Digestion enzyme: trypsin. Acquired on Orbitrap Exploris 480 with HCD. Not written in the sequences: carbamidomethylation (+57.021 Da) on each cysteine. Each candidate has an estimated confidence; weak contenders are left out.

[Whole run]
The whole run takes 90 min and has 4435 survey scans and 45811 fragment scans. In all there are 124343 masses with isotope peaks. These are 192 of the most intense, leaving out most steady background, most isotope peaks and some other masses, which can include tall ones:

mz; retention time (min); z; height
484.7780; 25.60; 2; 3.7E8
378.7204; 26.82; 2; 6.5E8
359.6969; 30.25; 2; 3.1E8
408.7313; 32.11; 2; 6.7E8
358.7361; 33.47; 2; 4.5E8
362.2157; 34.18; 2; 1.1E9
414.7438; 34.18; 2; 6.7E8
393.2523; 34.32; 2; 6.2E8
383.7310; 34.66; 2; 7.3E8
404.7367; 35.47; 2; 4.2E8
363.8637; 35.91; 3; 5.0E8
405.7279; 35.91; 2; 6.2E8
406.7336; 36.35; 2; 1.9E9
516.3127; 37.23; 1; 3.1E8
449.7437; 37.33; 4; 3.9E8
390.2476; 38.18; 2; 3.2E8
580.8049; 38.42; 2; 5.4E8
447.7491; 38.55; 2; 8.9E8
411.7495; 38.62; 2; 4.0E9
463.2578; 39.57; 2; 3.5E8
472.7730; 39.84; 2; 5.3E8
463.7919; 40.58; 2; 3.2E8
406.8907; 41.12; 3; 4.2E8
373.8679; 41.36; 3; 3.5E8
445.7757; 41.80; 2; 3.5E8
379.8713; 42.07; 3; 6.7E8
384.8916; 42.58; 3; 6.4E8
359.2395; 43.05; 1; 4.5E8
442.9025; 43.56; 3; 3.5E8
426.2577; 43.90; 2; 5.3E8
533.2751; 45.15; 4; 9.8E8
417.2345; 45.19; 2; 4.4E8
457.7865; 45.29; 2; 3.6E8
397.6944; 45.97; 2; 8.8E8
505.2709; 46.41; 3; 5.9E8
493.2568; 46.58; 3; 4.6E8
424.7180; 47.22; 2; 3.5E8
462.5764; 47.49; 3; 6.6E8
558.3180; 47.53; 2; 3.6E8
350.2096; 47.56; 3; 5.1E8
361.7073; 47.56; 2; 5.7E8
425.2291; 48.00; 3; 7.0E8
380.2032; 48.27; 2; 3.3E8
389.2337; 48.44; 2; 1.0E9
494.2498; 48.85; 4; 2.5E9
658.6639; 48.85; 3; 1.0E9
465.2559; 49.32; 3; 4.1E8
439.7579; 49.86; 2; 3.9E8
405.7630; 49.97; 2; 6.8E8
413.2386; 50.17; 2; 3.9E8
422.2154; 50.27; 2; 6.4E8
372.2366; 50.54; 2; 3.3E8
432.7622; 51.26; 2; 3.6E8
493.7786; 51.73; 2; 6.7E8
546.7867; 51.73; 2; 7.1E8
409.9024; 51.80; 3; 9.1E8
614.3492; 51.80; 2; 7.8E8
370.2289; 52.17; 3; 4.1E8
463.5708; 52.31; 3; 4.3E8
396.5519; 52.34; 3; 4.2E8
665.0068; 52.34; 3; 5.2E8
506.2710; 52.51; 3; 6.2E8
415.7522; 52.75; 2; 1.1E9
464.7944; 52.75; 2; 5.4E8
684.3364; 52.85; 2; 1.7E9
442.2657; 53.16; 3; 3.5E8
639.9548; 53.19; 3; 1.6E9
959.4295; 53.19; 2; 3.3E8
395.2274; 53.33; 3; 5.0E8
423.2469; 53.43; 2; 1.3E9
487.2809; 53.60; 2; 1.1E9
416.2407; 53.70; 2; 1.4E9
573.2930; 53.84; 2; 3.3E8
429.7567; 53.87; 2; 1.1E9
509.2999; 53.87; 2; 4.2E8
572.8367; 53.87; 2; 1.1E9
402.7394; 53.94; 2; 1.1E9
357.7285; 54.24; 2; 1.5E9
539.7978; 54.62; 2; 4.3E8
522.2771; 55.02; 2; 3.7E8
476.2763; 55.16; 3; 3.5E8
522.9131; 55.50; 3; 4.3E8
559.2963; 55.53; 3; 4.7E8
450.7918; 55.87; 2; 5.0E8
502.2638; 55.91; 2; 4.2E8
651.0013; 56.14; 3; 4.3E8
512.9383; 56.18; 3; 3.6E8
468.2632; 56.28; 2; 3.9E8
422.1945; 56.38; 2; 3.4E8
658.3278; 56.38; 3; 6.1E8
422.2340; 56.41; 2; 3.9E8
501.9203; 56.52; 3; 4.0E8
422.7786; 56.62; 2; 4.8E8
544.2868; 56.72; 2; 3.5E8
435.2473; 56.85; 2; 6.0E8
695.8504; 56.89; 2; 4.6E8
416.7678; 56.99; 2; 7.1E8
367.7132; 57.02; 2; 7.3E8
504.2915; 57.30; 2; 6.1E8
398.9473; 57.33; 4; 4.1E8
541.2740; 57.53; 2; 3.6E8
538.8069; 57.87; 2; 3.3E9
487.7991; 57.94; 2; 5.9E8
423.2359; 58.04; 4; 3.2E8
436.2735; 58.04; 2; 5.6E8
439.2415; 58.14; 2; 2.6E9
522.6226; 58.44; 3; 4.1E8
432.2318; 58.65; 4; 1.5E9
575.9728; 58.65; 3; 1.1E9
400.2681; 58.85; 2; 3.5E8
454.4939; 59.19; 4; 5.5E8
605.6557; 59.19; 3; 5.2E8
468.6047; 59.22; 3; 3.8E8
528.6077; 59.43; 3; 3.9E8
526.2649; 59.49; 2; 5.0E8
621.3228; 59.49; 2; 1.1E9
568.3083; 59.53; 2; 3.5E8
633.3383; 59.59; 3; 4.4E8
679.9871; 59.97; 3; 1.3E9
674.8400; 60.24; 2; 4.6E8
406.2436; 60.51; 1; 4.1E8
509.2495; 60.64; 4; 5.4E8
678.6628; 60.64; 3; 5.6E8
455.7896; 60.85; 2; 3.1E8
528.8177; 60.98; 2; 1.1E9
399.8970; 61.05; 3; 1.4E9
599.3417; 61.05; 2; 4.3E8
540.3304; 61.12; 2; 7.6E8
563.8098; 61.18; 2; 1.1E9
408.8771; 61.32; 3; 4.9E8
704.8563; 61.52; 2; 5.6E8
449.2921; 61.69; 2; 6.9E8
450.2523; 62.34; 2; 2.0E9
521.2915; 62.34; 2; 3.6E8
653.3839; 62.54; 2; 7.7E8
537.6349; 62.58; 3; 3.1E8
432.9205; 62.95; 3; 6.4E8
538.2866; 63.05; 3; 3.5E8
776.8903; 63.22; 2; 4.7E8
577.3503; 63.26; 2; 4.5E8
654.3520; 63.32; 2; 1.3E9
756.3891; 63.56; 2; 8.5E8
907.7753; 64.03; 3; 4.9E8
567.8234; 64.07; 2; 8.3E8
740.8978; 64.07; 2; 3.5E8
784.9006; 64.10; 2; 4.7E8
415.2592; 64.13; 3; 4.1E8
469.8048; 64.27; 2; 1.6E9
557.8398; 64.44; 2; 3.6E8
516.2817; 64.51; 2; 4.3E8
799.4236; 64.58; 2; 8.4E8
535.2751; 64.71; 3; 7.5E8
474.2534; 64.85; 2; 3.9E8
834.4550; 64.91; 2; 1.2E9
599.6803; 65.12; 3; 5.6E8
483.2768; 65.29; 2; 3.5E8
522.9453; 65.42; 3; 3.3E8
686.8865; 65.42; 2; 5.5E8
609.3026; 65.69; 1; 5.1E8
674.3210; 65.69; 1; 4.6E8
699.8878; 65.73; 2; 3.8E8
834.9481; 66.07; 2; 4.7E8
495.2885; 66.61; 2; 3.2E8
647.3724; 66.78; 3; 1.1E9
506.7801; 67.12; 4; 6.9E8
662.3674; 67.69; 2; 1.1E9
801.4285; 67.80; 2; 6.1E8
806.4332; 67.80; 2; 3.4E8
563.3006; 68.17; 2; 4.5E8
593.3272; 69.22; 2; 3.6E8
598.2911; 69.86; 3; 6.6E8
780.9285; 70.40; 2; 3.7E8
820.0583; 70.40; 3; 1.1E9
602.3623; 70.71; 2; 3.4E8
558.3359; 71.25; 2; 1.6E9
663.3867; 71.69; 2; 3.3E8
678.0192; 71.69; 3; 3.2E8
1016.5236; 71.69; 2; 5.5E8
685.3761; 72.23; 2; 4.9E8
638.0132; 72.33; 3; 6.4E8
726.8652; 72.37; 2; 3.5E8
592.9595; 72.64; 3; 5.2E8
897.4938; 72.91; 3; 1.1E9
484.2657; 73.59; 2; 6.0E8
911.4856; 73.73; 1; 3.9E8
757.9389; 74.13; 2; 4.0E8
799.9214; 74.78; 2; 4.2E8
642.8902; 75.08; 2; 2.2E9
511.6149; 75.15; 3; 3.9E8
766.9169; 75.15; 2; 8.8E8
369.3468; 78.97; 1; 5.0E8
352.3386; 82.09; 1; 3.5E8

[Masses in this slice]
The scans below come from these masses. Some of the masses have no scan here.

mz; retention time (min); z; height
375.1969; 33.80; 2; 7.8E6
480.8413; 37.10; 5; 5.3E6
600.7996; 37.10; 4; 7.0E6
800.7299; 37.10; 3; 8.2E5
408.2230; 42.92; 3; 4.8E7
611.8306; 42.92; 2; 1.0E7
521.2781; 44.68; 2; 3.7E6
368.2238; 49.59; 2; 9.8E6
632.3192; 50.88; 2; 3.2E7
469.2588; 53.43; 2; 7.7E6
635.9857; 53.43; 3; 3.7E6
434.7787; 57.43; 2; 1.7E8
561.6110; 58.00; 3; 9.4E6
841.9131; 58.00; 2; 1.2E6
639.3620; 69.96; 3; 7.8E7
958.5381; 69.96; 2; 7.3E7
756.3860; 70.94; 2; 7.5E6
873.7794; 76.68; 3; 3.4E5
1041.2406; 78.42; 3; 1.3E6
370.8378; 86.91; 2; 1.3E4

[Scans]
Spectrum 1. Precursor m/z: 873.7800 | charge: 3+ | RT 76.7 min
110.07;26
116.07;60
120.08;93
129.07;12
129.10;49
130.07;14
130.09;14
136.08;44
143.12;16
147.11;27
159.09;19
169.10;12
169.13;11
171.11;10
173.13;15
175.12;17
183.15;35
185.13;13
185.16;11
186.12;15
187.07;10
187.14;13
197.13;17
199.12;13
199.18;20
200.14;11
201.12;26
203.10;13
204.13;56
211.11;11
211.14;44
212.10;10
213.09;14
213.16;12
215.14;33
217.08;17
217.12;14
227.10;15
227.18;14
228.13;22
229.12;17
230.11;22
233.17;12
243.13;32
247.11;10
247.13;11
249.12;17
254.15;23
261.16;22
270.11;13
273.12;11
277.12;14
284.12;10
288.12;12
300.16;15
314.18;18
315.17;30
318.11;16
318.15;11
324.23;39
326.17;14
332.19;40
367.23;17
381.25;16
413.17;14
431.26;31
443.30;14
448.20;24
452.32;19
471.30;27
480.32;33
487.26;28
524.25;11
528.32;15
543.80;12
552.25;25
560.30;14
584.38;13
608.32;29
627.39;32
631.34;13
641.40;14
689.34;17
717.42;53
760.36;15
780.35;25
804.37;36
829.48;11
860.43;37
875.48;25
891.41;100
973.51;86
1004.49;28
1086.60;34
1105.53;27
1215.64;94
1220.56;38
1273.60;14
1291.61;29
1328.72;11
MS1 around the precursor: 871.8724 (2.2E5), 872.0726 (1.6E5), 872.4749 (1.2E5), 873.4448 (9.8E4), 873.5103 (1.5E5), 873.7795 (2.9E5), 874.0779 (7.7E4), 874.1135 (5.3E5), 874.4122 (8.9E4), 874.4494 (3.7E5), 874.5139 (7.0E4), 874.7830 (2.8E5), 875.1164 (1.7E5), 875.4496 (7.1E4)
Best candidate: FYHPTTLLIEIADTLSDEEVQGK
Chance of being right: 99%
Annotated peaks:
110.07 immonium H
120.08 immonium F
129.10 y(1)-18
130.09 y(1)-17
136.08 immonium Y
147.11 y(1)
173.13 internal-LS-28
185.13 internal-IA
186.12 y(2)-18
187.07 internal-AD
187.14 internal-TL-28
197.13 internal-TL-18
199.18 internal-LL-28
200.14 internal-VQ-28
201.12 internal-LS
203.10 internal-TT
204.13 y(2)
211.11 internal-EV-18
215.14 internal-TL
217.08 internal-DT
227.18 internal-LL
228.13 internal-VQ
229.12 internal-EV
243.13 internal-IE
270.11 internal-ADT-18
288.12 internal-ADT
300.16 internal-PTT
314.18 y(3)-18
315.17 y(3)-17
332.19 y(3)
431.26 y(4)
448.20 b(3)
487.26 b(8)^2
543.80 b(9)^2
560.30 y(5)
608.32 b(10)^2
689.34 y(6)
804.37 y(7)
860.43 b(7)
891.41 y(8)
973.51 b(8)
1004.49 y(9)
1086.60 b(9)
1105.53 y(10)
1215.64 b(10)
1220.56 y(11)
1273.60 y(12)-18
1291.61 y(12)
1328.72 b(11)

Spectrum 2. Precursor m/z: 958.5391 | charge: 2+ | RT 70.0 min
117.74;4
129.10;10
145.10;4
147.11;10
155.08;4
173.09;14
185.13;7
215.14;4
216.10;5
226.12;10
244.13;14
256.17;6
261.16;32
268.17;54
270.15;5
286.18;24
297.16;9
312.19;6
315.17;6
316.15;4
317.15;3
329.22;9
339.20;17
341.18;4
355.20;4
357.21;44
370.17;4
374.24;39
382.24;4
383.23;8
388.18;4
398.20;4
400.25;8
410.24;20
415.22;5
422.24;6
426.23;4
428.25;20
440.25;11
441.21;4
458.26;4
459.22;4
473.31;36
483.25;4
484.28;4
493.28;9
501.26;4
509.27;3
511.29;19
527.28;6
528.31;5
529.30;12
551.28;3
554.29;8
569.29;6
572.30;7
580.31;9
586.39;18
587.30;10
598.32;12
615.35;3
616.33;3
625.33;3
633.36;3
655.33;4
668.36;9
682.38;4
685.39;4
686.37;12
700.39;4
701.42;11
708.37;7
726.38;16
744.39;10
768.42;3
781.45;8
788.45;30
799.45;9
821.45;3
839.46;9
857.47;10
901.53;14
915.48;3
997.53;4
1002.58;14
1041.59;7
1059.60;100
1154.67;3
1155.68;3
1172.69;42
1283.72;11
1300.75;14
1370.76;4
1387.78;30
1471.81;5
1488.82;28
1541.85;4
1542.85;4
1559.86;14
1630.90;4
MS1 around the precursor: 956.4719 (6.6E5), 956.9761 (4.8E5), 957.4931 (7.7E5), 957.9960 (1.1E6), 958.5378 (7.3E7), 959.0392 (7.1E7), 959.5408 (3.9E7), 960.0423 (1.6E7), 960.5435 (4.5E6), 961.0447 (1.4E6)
Best candidate: ATLAATSQIGTLSDIVLNK
Chance of being right: 99%
Annotated peaks:
129.10 y(1)-18
145.10 a(2)
147.11 y(1)
155.08 b(2)-18
173.09 b(2)
185.13 internal-LA
215.14 internal-TL
216.10 internal-SQ
244.13 y(2)-17
256.17 internal-LAA
261.16 y(2)
268.17 b(3)-18
286.18 b(3)
316.15 internal-LSD
317.15 internal-TSQ
329.22 a(4)
339.20 b(4)-18
357.21 b(4)
374.24 y(3)
388.18 internal-ATSQ
400.25 a(5)
410.24 b(5)-18
415.22 internal-SDIV
428.25 b(5)
473.31 y(4)
493.28 y(9)-17^2
511.29 b(6)-18
529.30 b(6)
586.39 y(5)
598.32 b(7)-18
616.33 b(7)
685.39 y(13)-18^2
701.42 y(6)
726.38 b(8)-18
744.39 b(8)
788.45 y(7)
839.46 b(9)-18
857.47 b(9)
901.53 y(8)
997.53 b(11)-18
1002.58 y(9)
1041.59 y(10)-18
1059.60 y(10)
1154.67 y(11)-18
1155.68 y(11)-18 iso1
1172.69 y(11)
1283.72 y(12)-17
1300.75 y(12)
1370.76 y(13)-17
1387.78 y(13)
1471.81 y(14)-17
1488.82 y(14)
1541.85 y(15)-18
1542.85 b(16)
1559.86 y(15)
1630.90 y(16)

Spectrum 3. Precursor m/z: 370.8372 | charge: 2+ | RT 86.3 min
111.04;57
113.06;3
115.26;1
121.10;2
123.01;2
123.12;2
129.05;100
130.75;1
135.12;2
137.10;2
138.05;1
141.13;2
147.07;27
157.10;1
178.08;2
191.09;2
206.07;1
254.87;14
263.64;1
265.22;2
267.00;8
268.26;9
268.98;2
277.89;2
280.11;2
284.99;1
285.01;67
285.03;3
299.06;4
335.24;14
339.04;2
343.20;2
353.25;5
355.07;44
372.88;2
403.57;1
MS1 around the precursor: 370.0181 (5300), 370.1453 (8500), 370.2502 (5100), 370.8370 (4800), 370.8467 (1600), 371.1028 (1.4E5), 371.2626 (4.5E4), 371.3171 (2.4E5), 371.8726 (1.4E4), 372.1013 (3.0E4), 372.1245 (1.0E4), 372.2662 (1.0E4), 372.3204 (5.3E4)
Best candidate: no confident match

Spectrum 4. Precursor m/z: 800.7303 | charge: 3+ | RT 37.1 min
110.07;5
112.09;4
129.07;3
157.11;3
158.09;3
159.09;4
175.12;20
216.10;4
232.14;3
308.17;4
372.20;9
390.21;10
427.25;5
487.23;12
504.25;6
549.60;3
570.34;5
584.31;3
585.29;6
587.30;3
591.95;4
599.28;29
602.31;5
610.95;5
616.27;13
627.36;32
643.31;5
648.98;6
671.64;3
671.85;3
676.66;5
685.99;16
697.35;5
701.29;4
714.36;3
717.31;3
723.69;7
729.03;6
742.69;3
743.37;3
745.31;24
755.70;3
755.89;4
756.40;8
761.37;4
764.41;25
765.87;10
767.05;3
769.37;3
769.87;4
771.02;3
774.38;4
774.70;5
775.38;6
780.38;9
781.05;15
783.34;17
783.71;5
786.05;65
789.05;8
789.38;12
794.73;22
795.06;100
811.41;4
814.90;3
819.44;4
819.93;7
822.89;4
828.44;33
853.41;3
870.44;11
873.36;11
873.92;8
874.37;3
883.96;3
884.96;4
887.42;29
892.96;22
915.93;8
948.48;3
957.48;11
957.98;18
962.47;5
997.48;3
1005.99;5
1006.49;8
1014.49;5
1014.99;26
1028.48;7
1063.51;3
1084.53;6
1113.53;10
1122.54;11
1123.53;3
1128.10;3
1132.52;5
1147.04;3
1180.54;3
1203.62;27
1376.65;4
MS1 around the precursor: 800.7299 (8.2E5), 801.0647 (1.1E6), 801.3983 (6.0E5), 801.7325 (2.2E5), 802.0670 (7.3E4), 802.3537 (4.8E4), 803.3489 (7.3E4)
Best candidate: TNRDEEQPARPVHNEGPQIGR
Chance of being right: 99%
Annotated peaks:
110.07 immonium H
112.09 immonium R-17
157.11 y(1)-18
158.09 y(1)-17
175.12 y(1)
216.10 b(2)
232.14 y(2)
372.20 b(3)
487.23 b(4)
504.25 y(9)^2
570.34 y(5)
599.28 b(10)^2
602.31 y(11)^2
616.27 b(5)
627.36 y(6)
671.85 y(12)-17^2
697.35 b(12)^2
717.31 a(6)
729.03 y(19)^3
745.31 b(6)
755.89 y(14)-17^2
756.40 y(7)
764.41 y(14)^2
765.87 b(13)^2
767.05 y(20)^3
794.73 p-18^3
795.06 p-17^3
819.44 y(15)-18^2
819.93 y(15)-17^2
822.89 b(14)^2
828.44 y(15)^2
853.41 y(8)-17
870.44 y(8)
883.96 y(16)-18^2
887.42 b(15)^2
892.96 y(16)^2
915.93 b(16)^2
948.48 y(17)-18^2
957.48 y(17)^2
957.98 y(17)^2 iso1
1005.99 y(18)-18^2
1006.49 y(18)-17^2
1014.99 y(18)^2
1028.48 b(18)^2
1084.53 y(19)-17^2
1113.53 b(20)^2
1180.54 b(10)-17
1203.62 y(11)
1376.65 b(12)-17

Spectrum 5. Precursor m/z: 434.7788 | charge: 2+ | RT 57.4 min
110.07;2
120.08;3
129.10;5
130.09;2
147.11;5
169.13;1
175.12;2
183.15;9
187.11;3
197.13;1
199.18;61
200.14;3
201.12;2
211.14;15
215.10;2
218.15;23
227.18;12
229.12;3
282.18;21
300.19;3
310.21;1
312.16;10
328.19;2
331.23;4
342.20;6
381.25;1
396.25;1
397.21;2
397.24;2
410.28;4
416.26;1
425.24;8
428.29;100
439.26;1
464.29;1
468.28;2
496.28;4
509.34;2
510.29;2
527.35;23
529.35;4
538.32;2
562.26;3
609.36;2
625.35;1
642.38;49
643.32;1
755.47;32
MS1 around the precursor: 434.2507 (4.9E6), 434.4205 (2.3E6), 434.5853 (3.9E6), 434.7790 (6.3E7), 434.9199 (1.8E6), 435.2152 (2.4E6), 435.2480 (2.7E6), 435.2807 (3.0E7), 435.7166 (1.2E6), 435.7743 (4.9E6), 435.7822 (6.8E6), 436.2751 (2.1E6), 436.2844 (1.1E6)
Best candidate: ILDVPLAK
Chance of being right: 99%
Annotated peaks:
129.10 y(1)-18
130.09 y(1)-17
147.11 y(1)
169.13 internal-VP-28
183.15 internal-PL-28
187.11 internal-DV-28
197.13 internal-VP
199.18 a(2)
200.14 y(2)-18
201.12 y(2)-17
211.14 internal-PL
215.10 internal-DV
218.15 y(2)
227.18 b(2)
229.12 internal-LD
282.18 internal-PLA
310.21 internal-VPL
312.16 internal-DVP
328.19 internal-LDV
331.23 y(3)
342.20 b(3)
381.25 internal-VPLA
410.28 y(4)-18
425.24 internal-LDVP
428.29 y(4)
527.35 y(5)
538.32 b(5)
625.35 y(6)-17
642.38 y(6)
755.47 y(7)

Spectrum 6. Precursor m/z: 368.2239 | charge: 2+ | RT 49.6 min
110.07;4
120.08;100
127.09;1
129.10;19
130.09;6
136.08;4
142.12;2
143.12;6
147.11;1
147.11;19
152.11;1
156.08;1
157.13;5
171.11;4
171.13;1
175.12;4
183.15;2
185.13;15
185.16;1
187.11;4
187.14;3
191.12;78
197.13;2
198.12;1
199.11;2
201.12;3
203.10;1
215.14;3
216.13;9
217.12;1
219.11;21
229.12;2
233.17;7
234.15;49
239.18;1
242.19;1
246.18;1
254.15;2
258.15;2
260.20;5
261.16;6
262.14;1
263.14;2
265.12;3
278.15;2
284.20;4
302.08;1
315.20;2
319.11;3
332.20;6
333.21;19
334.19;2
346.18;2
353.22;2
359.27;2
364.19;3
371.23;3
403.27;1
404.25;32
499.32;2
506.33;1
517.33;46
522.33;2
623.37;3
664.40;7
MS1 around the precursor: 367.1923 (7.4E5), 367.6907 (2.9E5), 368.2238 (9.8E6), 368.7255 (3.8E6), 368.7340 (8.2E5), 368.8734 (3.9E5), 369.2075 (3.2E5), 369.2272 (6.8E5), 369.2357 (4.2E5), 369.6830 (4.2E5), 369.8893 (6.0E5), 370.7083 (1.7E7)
Best candidate: AFLAVSK
Chance of being right: 99%
Annotated peaks:
120.08 immonium F
129.10 y(1)-18
130.09 y(1)-17
143.12 internal-AV-28
147.11 y(1)
157.13 internal-LA-28
171.11 internal-AV
185.13 internal-LA
187.11 internal-VS
191.12 a(2)
216.13 y(2)-18
217.12 y(2)-17
219.11 b(2)
233.17 internal-FL-28
234.15 y(2)
258.15 internal-AVS
261.16 internal-FL
284.20 internal-LAV
315.20 y(3)-18
332.20 b(3)
333.21 y(3)
371.23 internal-LAVS
404.25 y(4)
499.32 y(5)-18
517.33 y(5)
664.40 y(6)

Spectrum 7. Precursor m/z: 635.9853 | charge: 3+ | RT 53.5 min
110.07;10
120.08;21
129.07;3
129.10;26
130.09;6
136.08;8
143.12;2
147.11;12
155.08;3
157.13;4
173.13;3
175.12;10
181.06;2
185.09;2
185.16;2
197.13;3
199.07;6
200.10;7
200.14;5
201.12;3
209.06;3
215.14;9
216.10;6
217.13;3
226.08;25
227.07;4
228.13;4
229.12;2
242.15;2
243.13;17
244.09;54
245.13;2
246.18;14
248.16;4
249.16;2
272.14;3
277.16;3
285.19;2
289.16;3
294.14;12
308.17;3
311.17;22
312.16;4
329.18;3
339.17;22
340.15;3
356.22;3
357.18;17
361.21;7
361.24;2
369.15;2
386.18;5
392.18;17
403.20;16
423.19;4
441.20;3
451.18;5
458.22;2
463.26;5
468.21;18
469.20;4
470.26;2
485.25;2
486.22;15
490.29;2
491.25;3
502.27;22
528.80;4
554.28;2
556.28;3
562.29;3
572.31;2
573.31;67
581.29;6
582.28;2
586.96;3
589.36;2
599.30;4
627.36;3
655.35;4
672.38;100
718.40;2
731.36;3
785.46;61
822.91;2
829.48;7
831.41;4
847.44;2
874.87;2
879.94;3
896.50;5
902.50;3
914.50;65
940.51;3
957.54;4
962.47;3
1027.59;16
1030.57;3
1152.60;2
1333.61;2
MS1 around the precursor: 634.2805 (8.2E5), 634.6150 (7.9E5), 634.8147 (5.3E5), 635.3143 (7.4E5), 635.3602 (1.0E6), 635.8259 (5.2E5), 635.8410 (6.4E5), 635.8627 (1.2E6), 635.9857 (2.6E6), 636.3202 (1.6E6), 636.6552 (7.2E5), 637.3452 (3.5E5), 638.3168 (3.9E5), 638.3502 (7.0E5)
Best candidate: FPSIKNEQDEEVELTK
Chance of being right: 90%
Annotated peaks:
120.08 immonium F
129.10 y(1)-18
130.09 y(1)-17
147.11 y(1)
217.13 a(2)
245.13 b(2)
248.16 y(2)
361.24 y(3)
490.29 y(4)
586.96 y(15)^3
589.36 y(5)
718.40 y(6)
731.36 y(12)^2
822.91 y(14)-17^2
831.41 y(14)^2
847.44 y(7)
879.94 y(15)^2
962.47 y(8)
1333.61 y(11)
Probable second peptide in the scan: ENIEIVAVNNR, charge 2, m/z 635.84; its peaks: y(1) 175.12, b(2) 244.09, y(2) 289.16, b(3) 357.18, y(3) 403.20, b(4) 486.22, y(4) 502.27, y(5) 573.31, b(5) 599.30, y(6) 672.38, y(7) 785.46, y(8) 914.50, y(9) 1027.59

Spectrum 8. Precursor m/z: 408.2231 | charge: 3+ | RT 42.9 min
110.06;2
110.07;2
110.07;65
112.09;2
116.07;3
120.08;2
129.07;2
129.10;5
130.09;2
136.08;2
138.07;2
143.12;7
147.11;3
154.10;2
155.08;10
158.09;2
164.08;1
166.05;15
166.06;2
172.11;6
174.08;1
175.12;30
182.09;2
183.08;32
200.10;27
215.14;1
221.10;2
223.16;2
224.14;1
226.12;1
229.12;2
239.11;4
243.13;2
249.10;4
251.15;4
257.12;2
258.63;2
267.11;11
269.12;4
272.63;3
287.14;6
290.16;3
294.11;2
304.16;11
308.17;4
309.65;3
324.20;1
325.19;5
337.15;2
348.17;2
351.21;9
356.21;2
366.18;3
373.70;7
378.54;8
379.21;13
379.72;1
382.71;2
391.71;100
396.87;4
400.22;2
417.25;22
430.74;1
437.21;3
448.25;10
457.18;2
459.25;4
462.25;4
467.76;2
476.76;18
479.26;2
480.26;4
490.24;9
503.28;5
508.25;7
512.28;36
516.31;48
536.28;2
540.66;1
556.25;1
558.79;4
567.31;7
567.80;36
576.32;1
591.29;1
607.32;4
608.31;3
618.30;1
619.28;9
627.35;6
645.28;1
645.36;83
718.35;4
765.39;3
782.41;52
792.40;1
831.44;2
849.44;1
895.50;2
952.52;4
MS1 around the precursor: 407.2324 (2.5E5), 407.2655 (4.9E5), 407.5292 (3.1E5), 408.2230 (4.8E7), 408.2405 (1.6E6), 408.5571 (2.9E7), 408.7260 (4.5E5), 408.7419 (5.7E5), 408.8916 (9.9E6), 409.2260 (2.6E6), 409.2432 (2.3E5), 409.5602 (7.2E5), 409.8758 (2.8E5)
Best candidate: AQAGIHEVIER
Chance of being right: 99%
Annotated peaks:
110.07 immonium H
112.09 immonium R-17
129.07 internal-AG
158.09 y(1)-17
172.11 a(2)
175.12 y(1)
182.09 b(2)-18
183.08 b(2)-17
200.10 b(2)
215.14 internal-IE-28
223.16 internal-IH-28
229.12 internal-EV
239.11 internal-HE-28
243.13 internal-IE
249.10 internal-HE-18
251.15 internal-IH
257.12 internal-QAG
267.11 internal-HE
287.14 y(2)-17
304.16 y(2)
308.17 internal-GIH
348.17 internal-HEV-18
366.18 internal-HEV
379.21 internal-AGIH
382.71 y(6)-18^2
391.71 y(6)^2
400.22 y(3)-17
417.25 y(3)
437.21 internal-GIHE
448.25 y(7)^2
467.76 y(8)-18^2
476.76 y(8)^2
479.26 internal-IHEV
503.28 y(9)-18^2
512.28 y(9)^2
516.31 y(4)
567.31 y(10)-18^2
567.80 y(10)-17^2
576.32 y(10)^2
627.35 y(5)-18
645.36 y(5)
765.39 y(6)-17
782.41 y(6)
895.50 y(7)
952.52 y(8)

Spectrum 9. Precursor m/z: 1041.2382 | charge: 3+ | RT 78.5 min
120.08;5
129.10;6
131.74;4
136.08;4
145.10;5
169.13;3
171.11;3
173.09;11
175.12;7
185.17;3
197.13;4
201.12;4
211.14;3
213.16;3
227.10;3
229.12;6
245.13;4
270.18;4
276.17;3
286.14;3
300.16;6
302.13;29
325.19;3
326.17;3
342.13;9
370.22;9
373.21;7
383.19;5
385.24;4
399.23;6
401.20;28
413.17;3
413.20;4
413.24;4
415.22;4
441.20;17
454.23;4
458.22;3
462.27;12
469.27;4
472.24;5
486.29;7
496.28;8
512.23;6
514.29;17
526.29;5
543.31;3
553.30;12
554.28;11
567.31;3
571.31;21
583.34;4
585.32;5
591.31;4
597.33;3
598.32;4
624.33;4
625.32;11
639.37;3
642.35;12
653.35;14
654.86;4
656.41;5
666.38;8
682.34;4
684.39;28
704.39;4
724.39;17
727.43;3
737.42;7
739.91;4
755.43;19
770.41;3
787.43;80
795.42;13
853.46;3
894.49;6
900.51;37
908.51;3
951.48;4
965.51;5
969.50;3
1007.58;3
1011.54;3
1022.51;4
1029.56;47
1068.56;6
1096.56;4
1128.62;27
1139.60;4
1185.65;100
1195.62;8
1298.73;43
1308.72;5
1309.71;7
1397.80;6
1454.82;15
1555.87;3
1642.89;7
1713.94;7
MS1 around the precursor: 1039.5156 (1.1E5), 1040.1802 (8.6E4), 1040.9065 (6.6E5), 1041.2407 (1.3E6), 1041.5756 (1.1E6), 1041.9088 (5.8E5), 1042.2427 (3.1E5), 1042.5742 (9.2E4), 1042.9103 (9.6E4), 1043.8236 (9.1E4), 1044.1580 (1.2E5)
Best candidate: TAEVLGIAPEDVLVASTGVIGVELPVESVTR selected as M+1
Chance of being right: 99%
Annotated peaks:
145.10 a(2)
169.13 internal-PV-28
171.11 internal-LG
173.09 b(2)
175.12 y(1)
185.17 internal-VL-28
197.13 internal-PV
201.12 internal-VT
211.14 internal-LP
213.16 internal-VL
227.10 internal-PE
229.12 internal-EV
270.18 internal-VLG
276.17 y(2)
286.14 internal-GVE
300.16 internal-AEV
302.13 b(3)
326.17 internal-PVE
342.13 internal-PED
373.21 a(4)
383.19 b(4)-18
399.23 internal-EVLG
401.20 b(4)
413.17 internal-APED
413.20 internal-PVES
413.24 internal-AEVL
415.22 internal-VESV
441.20 internal-PEDV
462.27 y(4)
486.29 a(5)
496.28 b(5)-18
514.29 b(5)
543.31 a(6)
553.30 b(6)-18
554.28 internal-PEDVL
571.31 b(6)
591.31 y(5)
653.35 internal-PEDVLV
666.38 b(7)-18
684.39 b(7)
727.43 a(8)
737.42 b(8)-18
755.43 b(8)
770.41 y(7)-17
787.43 y(7)
900.51 y(8)
1011.54 y(9)-18
1029.56 y(9)
1068.56 a(11)
1096.56 b(11)
1128.62 y(10)
1185.65 y(11)
1195.62 b(12)
1298.73 y(12)
1397.80 y(13)
1454.82 y(14)
1555.87 y(15)
1642.89 y(16)
1713.94 y(17)

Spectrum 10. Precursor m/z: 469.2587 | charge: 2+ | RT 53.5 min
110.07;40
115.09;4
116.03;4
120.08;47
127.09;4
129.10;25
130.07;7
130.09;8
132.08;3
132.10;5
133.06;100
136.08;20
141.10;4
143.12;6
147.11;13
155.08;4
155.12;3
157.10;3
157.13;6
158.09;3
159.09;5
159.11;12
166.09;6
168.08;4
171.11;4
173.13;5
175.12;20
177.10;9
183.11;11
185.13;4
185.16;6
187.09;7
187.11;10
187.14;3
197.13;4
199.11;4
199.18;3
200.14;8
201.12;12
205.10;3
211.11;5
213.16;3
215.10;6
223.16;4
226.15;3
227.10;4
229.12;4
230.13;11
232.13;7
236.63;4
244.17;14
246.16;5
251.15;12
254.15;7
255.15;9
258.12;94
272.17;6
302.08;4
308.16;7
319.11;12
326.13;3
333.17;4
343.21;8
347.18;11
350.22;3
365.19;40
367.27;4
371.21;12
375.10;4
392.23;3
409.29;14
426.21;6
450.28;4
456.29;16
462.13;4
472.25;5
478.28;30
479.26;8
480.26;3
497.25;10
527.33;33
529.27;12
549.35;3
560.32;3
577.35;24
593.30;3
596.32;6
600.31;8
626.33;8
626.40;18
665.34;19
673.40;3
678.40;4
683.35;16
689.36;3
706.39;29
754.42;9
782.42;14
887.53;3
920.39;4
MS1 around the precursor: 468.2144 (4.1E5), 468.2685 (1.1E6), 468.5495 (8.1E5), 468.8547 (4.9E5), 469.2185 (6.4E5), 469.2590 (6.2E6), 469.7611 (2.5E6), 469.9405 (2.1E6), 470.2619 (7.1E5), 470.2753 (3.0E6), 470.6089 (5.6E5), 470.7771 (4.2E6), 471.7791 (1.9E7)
Best candidate: NLHLVEVN
Chance of being right: 98%
Annotated peaks:
110.07 immonium H
116.03 y(1)-17
133.06 y(1)
200.14 a(2)
211.11 b(2)-17
215.10 y(2)-17
232.13 y(2)
347.18 b(3)-18
350.22 internal-HLV
365.19 b(3)
450.28 a(4)
478.28 b(4)
479.26 internal-HLVE
549.35 a(5)
560.32 b(5)-17
577.35 b(5)
678.40 a(6)
689.36 b(6)-17
706.39 b(6)

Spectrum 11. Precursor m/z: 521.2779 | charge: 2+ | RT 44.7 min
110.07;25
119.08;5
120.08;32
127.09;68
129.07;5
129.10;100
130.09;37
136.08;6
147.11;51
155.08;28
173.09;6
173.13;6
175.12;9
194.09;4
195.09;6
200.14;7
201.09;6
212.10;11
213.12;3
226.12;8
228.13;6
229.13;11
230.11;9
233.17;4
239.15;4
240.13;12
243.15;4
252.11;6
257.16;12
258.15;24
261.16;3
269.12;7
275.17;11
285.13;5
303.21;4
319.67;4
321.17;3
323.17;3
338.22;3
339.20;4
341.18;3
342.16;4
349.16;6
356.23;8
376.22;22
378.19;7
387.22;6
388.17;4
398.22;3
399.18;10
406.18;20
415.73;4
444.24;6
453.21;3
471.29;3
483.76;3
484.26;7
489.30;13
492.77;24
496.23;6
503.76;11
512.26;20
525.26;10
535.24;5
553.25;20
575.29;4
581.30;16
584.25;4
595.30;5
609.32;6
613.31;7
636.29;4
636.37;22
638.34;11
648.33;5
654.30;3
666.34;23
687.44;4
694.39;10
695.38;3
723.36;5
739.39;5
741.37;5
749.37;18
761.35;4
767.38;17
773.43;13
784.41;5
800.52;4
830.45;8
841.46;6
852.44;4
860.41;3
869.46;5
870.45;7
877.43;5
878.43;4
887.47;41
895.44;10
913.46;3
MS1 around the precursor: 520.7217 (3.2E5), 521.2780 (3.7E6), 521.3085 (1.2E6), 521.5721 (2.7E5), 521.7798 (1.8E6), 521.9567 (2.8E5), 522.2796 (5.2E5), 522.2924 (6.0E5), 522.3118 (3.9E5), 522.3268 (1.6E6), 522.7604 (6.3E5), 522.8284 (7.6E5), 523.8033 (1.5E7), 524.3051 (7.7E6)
Best candidate: GPGGHFLTQK
Chance of being right: 99%
Annotated peaks:
110.07 immonium H
120.08 immonium F
127.09 a(2)
129.10 y(1)-18
130.09 y(1)-17
147.11 y(1)
155.08 b(2)
194.09 b(3)-18
195.09 internal-GH
212.10 b(3)
230.11 internal-TQ
233.17 internal-FL-28
252.11 internal-GGH
257.16 y(2)-18
258.15 y(2)-17
261.16 internal-FL
269.12 b(4)
275.17 y(2)
285.13 internal-HF
342.16 internal-GHF
349.16 internal-PGGH
376.22 y(3)
378.19 a(5)
387.22 y(6)^2
388.17 b(5)-18
398.22 internal-HFL
399.18 internal-GGHF
406.18 b(5)
415.73 y(7)^2
444.24 y(8)^2
471.29 y(4)-18
483.76 y(9)-18^2
489.30 y(4)
492.77 y(9)^2
496.23 internal-PGGHF
525.26 a(6)
535.24 b(6)-18
553.25 b(6)
609.32 internal-PGGHFL
636.37 y(5)
638.34 a(7)
648.33 b(7)-18
666.34 b(7)
739.39 a(8)
749.37 b(8)-18
767.38 b(8)
773.43 y(6)
830.45 y(7)
869.46 y(8)-18
870.45 y(8)-17
877.43 b(9)-18
887.47 y(8)
895.44 b(9)

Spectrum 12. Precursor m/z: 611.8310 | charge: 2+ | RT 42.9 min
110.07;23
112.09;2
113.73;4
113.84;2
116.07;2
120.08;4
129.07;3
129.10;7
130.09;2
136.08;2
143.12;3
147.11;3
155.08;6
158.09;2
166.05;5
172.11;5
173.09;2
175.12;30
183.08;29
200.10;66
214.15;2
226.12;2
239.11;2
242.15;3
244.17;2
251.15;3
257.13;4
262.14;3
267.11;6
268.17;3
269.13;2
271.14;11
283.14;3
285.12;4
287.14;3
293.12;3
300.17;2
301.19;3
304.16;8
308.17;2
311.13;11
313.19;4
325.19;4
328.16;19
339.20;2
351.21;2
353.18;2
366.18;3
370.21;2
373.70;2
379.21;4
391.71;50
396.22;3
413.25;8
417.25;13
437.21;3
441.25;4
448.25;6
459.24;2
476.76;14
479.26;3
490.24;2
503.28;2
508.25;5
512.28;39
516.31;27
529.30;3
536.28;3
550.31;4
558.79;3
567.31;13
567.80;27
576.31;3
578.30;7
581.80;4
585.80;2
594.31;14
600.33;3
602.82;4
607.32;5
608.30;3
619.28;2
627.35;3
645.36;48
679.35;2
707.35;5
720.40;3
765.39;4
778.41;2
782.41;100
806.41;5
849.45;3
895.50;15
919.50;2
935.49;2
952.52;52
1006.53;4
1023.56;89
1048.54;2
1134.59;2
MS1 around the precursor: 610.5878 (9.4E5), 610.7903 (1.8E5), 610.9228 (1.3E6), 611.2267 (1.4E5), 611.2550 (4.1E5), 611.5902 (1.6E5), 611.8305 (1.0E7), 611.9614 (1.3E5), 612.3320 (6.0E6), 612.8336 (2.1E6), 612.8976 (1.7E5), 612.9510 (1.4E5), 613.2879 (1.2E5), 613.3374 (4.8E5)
Same neutral mass as scan 8, in a different charge state and at about the same time. The peaks in common include scan 8's y(6), y(6)^2, y(7), y(7)^2, y(8), y(8)^2, y(9)^2 and y(10)^2.
Best candidate: AQAGIHEVIER
Chance of being right: 99%
Annotated peaks:
110.07 immonium H
112.09 immonium R-17
129.07 internal-AG
158.09 y(1)-17
172.11 a(2)
175.12 y(1)
183.08 b(2)-17
200.10 b(2)
239.11 internal-HE-28
242.15 internal-AGI
251.15 internal-IH
257.13 internal-QAG
267.11 internal-HE
271.14 b(3)
287.14 y(2)-17
300.17 a(4)
304.16 y(2)
308.17 internal-GIH
311.13 b(4)-17
328.16 b(4)
366.18 internal-HEV
370.21 internal-QAGI
379.21 internal-AGIH
391.71 y(6)^2
413.25 a(5)
417.25 y(3)
437.21 internal-GIHE
441.25 b(5)
448.25 y(7)^2
476.76 y(8)^2
479.26 internal-IHEV
503.28 y(9)-18^2
512.28 y(9)^2
516.31 y(4)
550.31 a(6)
567.31 y(10)-18^2
567.80 y(10)-17^2
576.31 y(10)^2
578.30 b(6)
602.82 p-18^2
627.35 y(5)-18
645.36 y(5)
679.35 a(7)
707.35 b(7)
765.39 y(6)-17
782.41 y(6)
806.41 b(8)
895.50 y(7)
919.50 b(9)
935.49 y(8)-17
952.52 y(8)
1006.53 y(9)-17
1023.56 y(9)
1048.54 b(10)
1134.59 y(10)-17

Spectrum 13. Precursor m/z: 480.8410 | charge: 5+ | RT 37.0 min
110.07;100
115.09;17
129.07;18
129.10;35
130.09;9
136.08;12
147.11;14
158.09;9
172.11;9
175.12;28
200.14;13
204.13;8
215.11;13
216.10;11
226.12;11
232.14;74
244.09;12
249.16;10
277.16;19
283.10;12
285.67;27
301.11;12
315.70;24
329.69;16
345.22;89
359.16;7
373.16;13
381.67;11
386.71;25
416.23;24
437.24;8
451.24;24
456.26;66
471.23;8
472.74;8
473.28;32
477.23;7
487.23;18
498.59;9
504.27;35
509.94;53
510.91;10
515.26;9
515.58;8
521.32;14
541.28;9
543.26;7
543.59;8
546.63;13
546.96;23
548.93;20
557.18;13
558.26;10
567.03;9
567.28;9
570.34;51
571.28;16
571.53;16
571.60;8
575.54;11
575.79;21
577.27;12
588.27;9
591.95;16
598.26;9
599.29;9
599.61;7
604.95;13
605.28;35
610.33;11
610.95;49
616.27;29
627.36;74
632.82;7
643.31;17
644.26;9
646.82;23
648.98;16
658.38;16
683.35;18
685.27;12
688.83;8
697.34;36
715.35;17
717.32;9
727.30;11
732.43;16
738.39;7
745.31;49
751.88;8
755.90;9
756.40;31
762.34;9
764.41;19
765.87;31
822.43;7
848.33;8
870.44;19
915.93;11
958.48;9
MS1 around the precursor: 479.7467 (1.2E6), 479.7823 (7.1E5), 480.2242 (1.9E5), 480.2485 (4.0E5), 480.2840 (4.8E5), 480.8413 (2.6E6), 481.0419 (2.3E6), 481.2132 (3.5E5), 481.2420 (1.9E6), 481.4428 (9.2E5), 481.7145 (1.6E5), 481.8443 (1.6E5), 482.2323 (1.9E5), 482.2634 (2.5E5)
The same neutral mass as scan 4, in a different charge state and at about the same time. Recurring here: that scan's b(16)^2, y(1), y(2), y(5), y(6), y(7), y(8) and y(14)^2.
Best candidate: TNRDEEQPARPVHNEGPQIGR
Chance of being right: 99%
Annotated peaks:
110.07 immonium H
158.09 y(1)-17
175.12 y(1)
215.11 y(2)-17
216.10 b(2)
226.12 internal-QP
232.14 y(2)
244.09 internal-NE
277.16 y(5)-17^2
283.10 internal-NEG-18
285.67 y(5)^2
301.11 internal-NEG
345.22 y(3)
373.16 b(6)^2
456.26 y(4)-17
473.28 y(4)
477.23 p-18^5
487.23 b(4)
509.94 y(14)^3
521.32 internal-PARPV
548.93 b(14)^3
570.34 y(5)
577.27 internal-PVHNE
588.27 a(5)
591.95 b(15)^3
598.26 b(5)-18
610.33 y(6)-17
610.95 b(16)^3
616.27 b(5)
627.36 y(6)
643.31 b(17)^3
688.83 b(12)-17^2
697.34 b(12)^2
717.32 a(6)
727.30 b(6)-18
738.39 y(7)-18
745.31 b(6)
755.90 y(14)-17^2
756.40 y(7)
764.41 y(14)^2
765.87 b(13)^2
870.44 y(8)
915.93 b(16)^2

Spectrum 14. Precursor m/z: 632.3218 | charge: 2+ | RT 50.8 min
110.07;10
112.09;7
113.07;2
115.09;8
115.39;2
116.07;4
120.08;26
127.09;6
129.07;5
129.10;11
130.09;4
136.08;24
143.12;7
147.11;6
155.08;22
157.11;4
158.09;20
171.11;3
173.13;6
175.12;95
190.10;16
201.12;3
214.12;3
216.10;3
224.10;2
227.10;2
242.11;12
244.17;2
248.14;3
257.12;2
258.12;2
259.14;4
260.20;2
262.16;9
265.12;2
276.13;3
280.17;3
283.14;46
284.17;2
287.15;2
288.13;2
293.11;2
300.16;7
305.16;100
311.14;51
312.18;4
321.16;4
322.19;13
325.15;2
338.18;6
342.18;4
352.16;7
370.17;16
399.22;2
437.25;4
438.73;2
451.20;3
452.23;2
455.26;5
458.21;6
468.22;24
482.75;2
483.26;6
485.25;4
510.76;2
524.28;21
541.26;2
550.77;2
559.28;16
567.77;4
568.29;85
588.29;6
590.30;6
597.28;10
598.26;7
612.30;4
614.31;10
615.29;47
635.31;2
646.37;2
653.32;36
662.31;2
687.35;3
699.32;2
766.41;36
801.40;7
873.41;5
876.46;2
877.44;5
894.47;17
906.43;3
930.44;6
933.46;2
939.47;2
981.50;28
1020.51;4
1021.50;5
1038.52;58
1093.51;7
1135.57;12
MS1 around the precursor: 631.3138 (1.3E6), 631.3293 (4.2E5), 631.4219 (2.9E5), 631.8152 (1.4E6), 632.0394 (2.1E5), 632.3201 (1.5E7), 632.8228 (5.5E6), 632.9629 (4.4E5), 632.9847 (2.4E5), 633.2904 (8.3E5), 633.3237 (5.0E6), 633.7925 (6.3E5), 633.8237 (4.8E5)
Best candidate: GAPGSQLESVYR
Chance of being right: 99%
Annotated peaks:
112.09 immonium R-17
127.09 internal-PG-28
129.07 b(2)
136.08 immonium Y
155.08 internal-PG
157.11 y(1)-18
158.09 y(1)-17
175.12 y(1)
216.10 internal-SQ
224.10 internal-PGS-18
242.11 internal-PGS
321.16 y(2)-17
338.18 y(2)
342.18 a(5)
352.16 b(5)-18
370.17 b(5)
437.25 y(3)
438.73 y(7)-18^2
483.26 internal-PGSQL
510.76 y(9)-18^2
524.28 y(4)
559.28 y(10)-18^2
568.29 y(10)^2
612.30 internal-PGSQLE
635.31 y(5)-18
653.32 y(5)
766.41 y(6)
876.46 y(7)-18
877.44 y(7)-17
894.47 y(7)
981.50 y(8)
1020.51 y(9)-18
1021.50 y(9)-17
1038.52 y(9)
1135.57 y(10)

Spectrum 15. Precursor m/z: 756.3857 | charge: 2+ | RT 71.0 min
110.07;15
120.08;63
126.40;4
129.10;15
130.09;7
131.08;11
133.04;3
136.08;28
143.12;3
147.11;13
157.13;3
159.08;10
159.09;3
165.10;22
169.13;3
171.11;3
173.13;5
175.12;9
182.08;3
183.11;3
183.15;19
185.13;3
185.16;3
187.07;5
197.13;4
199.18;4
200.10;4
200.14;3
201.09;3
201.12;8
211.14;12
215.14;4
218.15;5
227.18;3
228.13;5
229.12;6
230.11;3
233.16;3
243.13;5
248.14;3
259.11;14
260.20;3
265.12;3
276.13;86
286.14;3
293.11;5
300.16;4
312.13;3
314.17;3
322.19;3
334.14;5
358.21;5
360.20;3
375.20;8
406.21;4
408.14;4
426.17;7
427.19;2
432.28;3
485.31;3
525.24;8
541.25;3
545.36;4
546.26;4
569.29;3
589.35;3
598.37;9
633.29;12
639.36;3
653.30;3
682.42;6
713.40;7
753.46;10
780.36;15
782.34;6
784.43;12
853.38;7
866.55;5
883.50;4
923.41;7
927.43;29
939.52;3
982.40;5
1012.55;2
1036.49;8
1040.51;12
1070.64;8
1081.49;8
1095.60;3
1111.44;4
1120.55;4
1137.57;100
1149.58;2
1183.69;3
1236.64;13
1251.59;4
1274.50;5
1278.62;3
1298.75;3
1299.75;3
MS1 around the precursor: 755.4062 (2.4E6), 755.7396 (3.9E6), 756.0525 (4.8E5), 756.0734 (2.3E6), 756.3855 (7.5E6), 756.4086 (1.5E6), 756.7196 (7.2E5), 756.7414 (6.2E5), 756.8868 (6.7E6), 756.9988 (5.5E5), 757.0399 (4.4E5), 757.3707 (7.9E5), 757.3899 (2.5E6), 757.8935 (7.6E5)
Best candidate: FQVPIFFSGENAR
Chance of being right: 99%
Annotated peaks:
120.08 immonium F
159.08 internal-GE-28
169.13 internal-VP-28
175.12 y(1)
183.15 internal-PI-28
187.07 internal-GE
197.13 internal-VP
200.14 internal-QV-28
211.14 internal-PI
228.13 internal-QV
248.14 a(2)
259.11 b(2)-17
276.13 b(2)
358.21 internal-PIF
360.20 y(3)
375.20 b(3)
546.26 y(5)
569.29 y(10)^2
633.29 y(6)
780.36 y(7)
927.43 y(8)
1040.51 y(9)
1120.55 y(10)-17
1137.57 y(10)
1236.64 y(11)

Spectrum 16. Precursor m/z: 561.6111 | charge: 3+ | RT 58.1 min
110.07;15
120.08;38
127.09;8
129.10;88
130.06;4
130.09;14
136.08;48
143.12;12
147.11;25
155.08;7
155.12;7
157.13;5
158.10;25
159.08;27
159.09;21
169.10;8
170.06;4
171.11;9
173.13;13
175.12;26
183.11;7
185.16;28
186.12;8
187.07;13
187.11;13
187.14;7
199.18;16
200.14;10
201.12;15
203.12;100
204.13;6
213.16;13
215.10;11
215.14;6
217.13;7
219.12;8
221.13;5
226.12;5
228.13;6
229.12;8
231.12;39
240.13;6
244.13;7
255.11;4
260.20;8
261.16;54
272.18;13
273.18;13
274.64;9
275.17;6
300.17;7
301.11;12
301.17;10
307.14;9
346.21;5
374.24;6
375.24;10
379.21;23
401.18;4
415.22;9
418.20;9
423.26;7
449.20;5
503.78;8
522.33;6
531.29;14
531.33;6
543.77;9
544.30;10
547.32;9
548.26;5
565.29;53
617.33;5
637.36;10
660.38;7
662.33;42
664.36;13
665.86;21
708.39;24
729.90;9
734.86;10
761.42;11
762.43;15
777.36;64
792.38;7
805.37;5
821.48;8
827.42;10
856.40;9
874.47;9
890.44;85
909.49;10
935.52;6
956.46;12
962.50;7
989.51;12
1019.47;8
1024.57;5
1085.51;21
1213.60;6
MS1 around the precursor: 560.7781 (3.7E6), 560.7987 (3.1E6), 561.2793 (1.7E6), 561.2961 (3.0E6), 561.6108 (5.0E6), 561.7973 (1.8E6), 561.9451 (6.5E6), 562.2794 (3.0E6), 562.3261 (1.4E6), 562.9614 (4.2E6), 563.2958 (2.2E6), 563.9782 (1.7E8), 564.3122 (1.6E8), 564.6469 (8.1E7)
Best candidate: VDGPTKEEYVWGFR
Chance of being right: 99%
Annotated peaks:
120.08 immonium F
136.08 immonium Y
159.09 immonium W
175.12 y(1)
187.11 a(2)
215.10 b(2)
244.13 a(3)
274.64 y(4)-17^2
379.21 y(3)
548.26 y(4)-17
565.29 y(4)
664.36 y(5)
734.86 y(12)^2
792.38 y(13)^2
827.42 y(6)
856.40 b(8)
956.46 y(7)
1019.47 b(9)
1085.51 y(8)
1213.60 y(9)
Probable second peptide in the scan: DANLADVYIK, charge 2, m/z 561.30; its peaks: y(1) 147.11, b(2) 187.07, y(2) 260.20, b(3) 301.11, y(3) 423.26, y(4) 522.33, y(5) 637.36, y(6) 708.39, y(7) 821.48, y(8) 935.52

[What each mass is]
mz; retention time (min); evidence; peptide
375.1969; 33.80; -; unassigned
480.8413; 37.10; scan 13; TNRDEEQPARPVHNEGPQIGR
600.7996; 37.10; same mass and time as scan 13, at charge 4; TNRDEEQPARPVHNEGPQIGR
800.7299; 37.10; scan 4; TNRDEEQPARPVHNEGPQIGR
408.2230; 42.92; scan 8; AQAGIHEVIER
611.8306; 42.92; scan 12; AQAGIHEVIER
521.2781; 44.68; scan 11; GPGGHFLTQK
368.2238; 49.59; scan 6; AFLAVSK
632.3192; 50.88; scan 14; GAPGSQLESVYR
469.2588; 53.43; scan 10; NLHLVEVN
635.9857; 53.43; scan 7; FPSIKNEQDEEVELTK
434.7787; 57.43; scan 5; ILDVPLAK
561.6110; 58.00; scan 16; VDGPTKEEYVWGFR
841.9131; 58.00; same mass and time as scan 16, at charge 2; VDGPTKEEYVWGFR
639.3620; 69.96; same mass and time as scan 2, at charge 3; ATLAATSQIGTLSDIVLNK
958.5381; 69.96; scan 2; ATLAATSQIGTLSDIVLNK
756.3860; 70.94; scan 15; FQVPIFFSGENAR
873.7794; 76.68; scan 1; FYHPTTLLIEIADTLSDEEVQGK
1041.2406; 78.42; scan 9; TAEVLGIAPEDVLVASTGVIGVELPVESVTR selected as M+1
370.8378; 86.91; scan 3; unassigned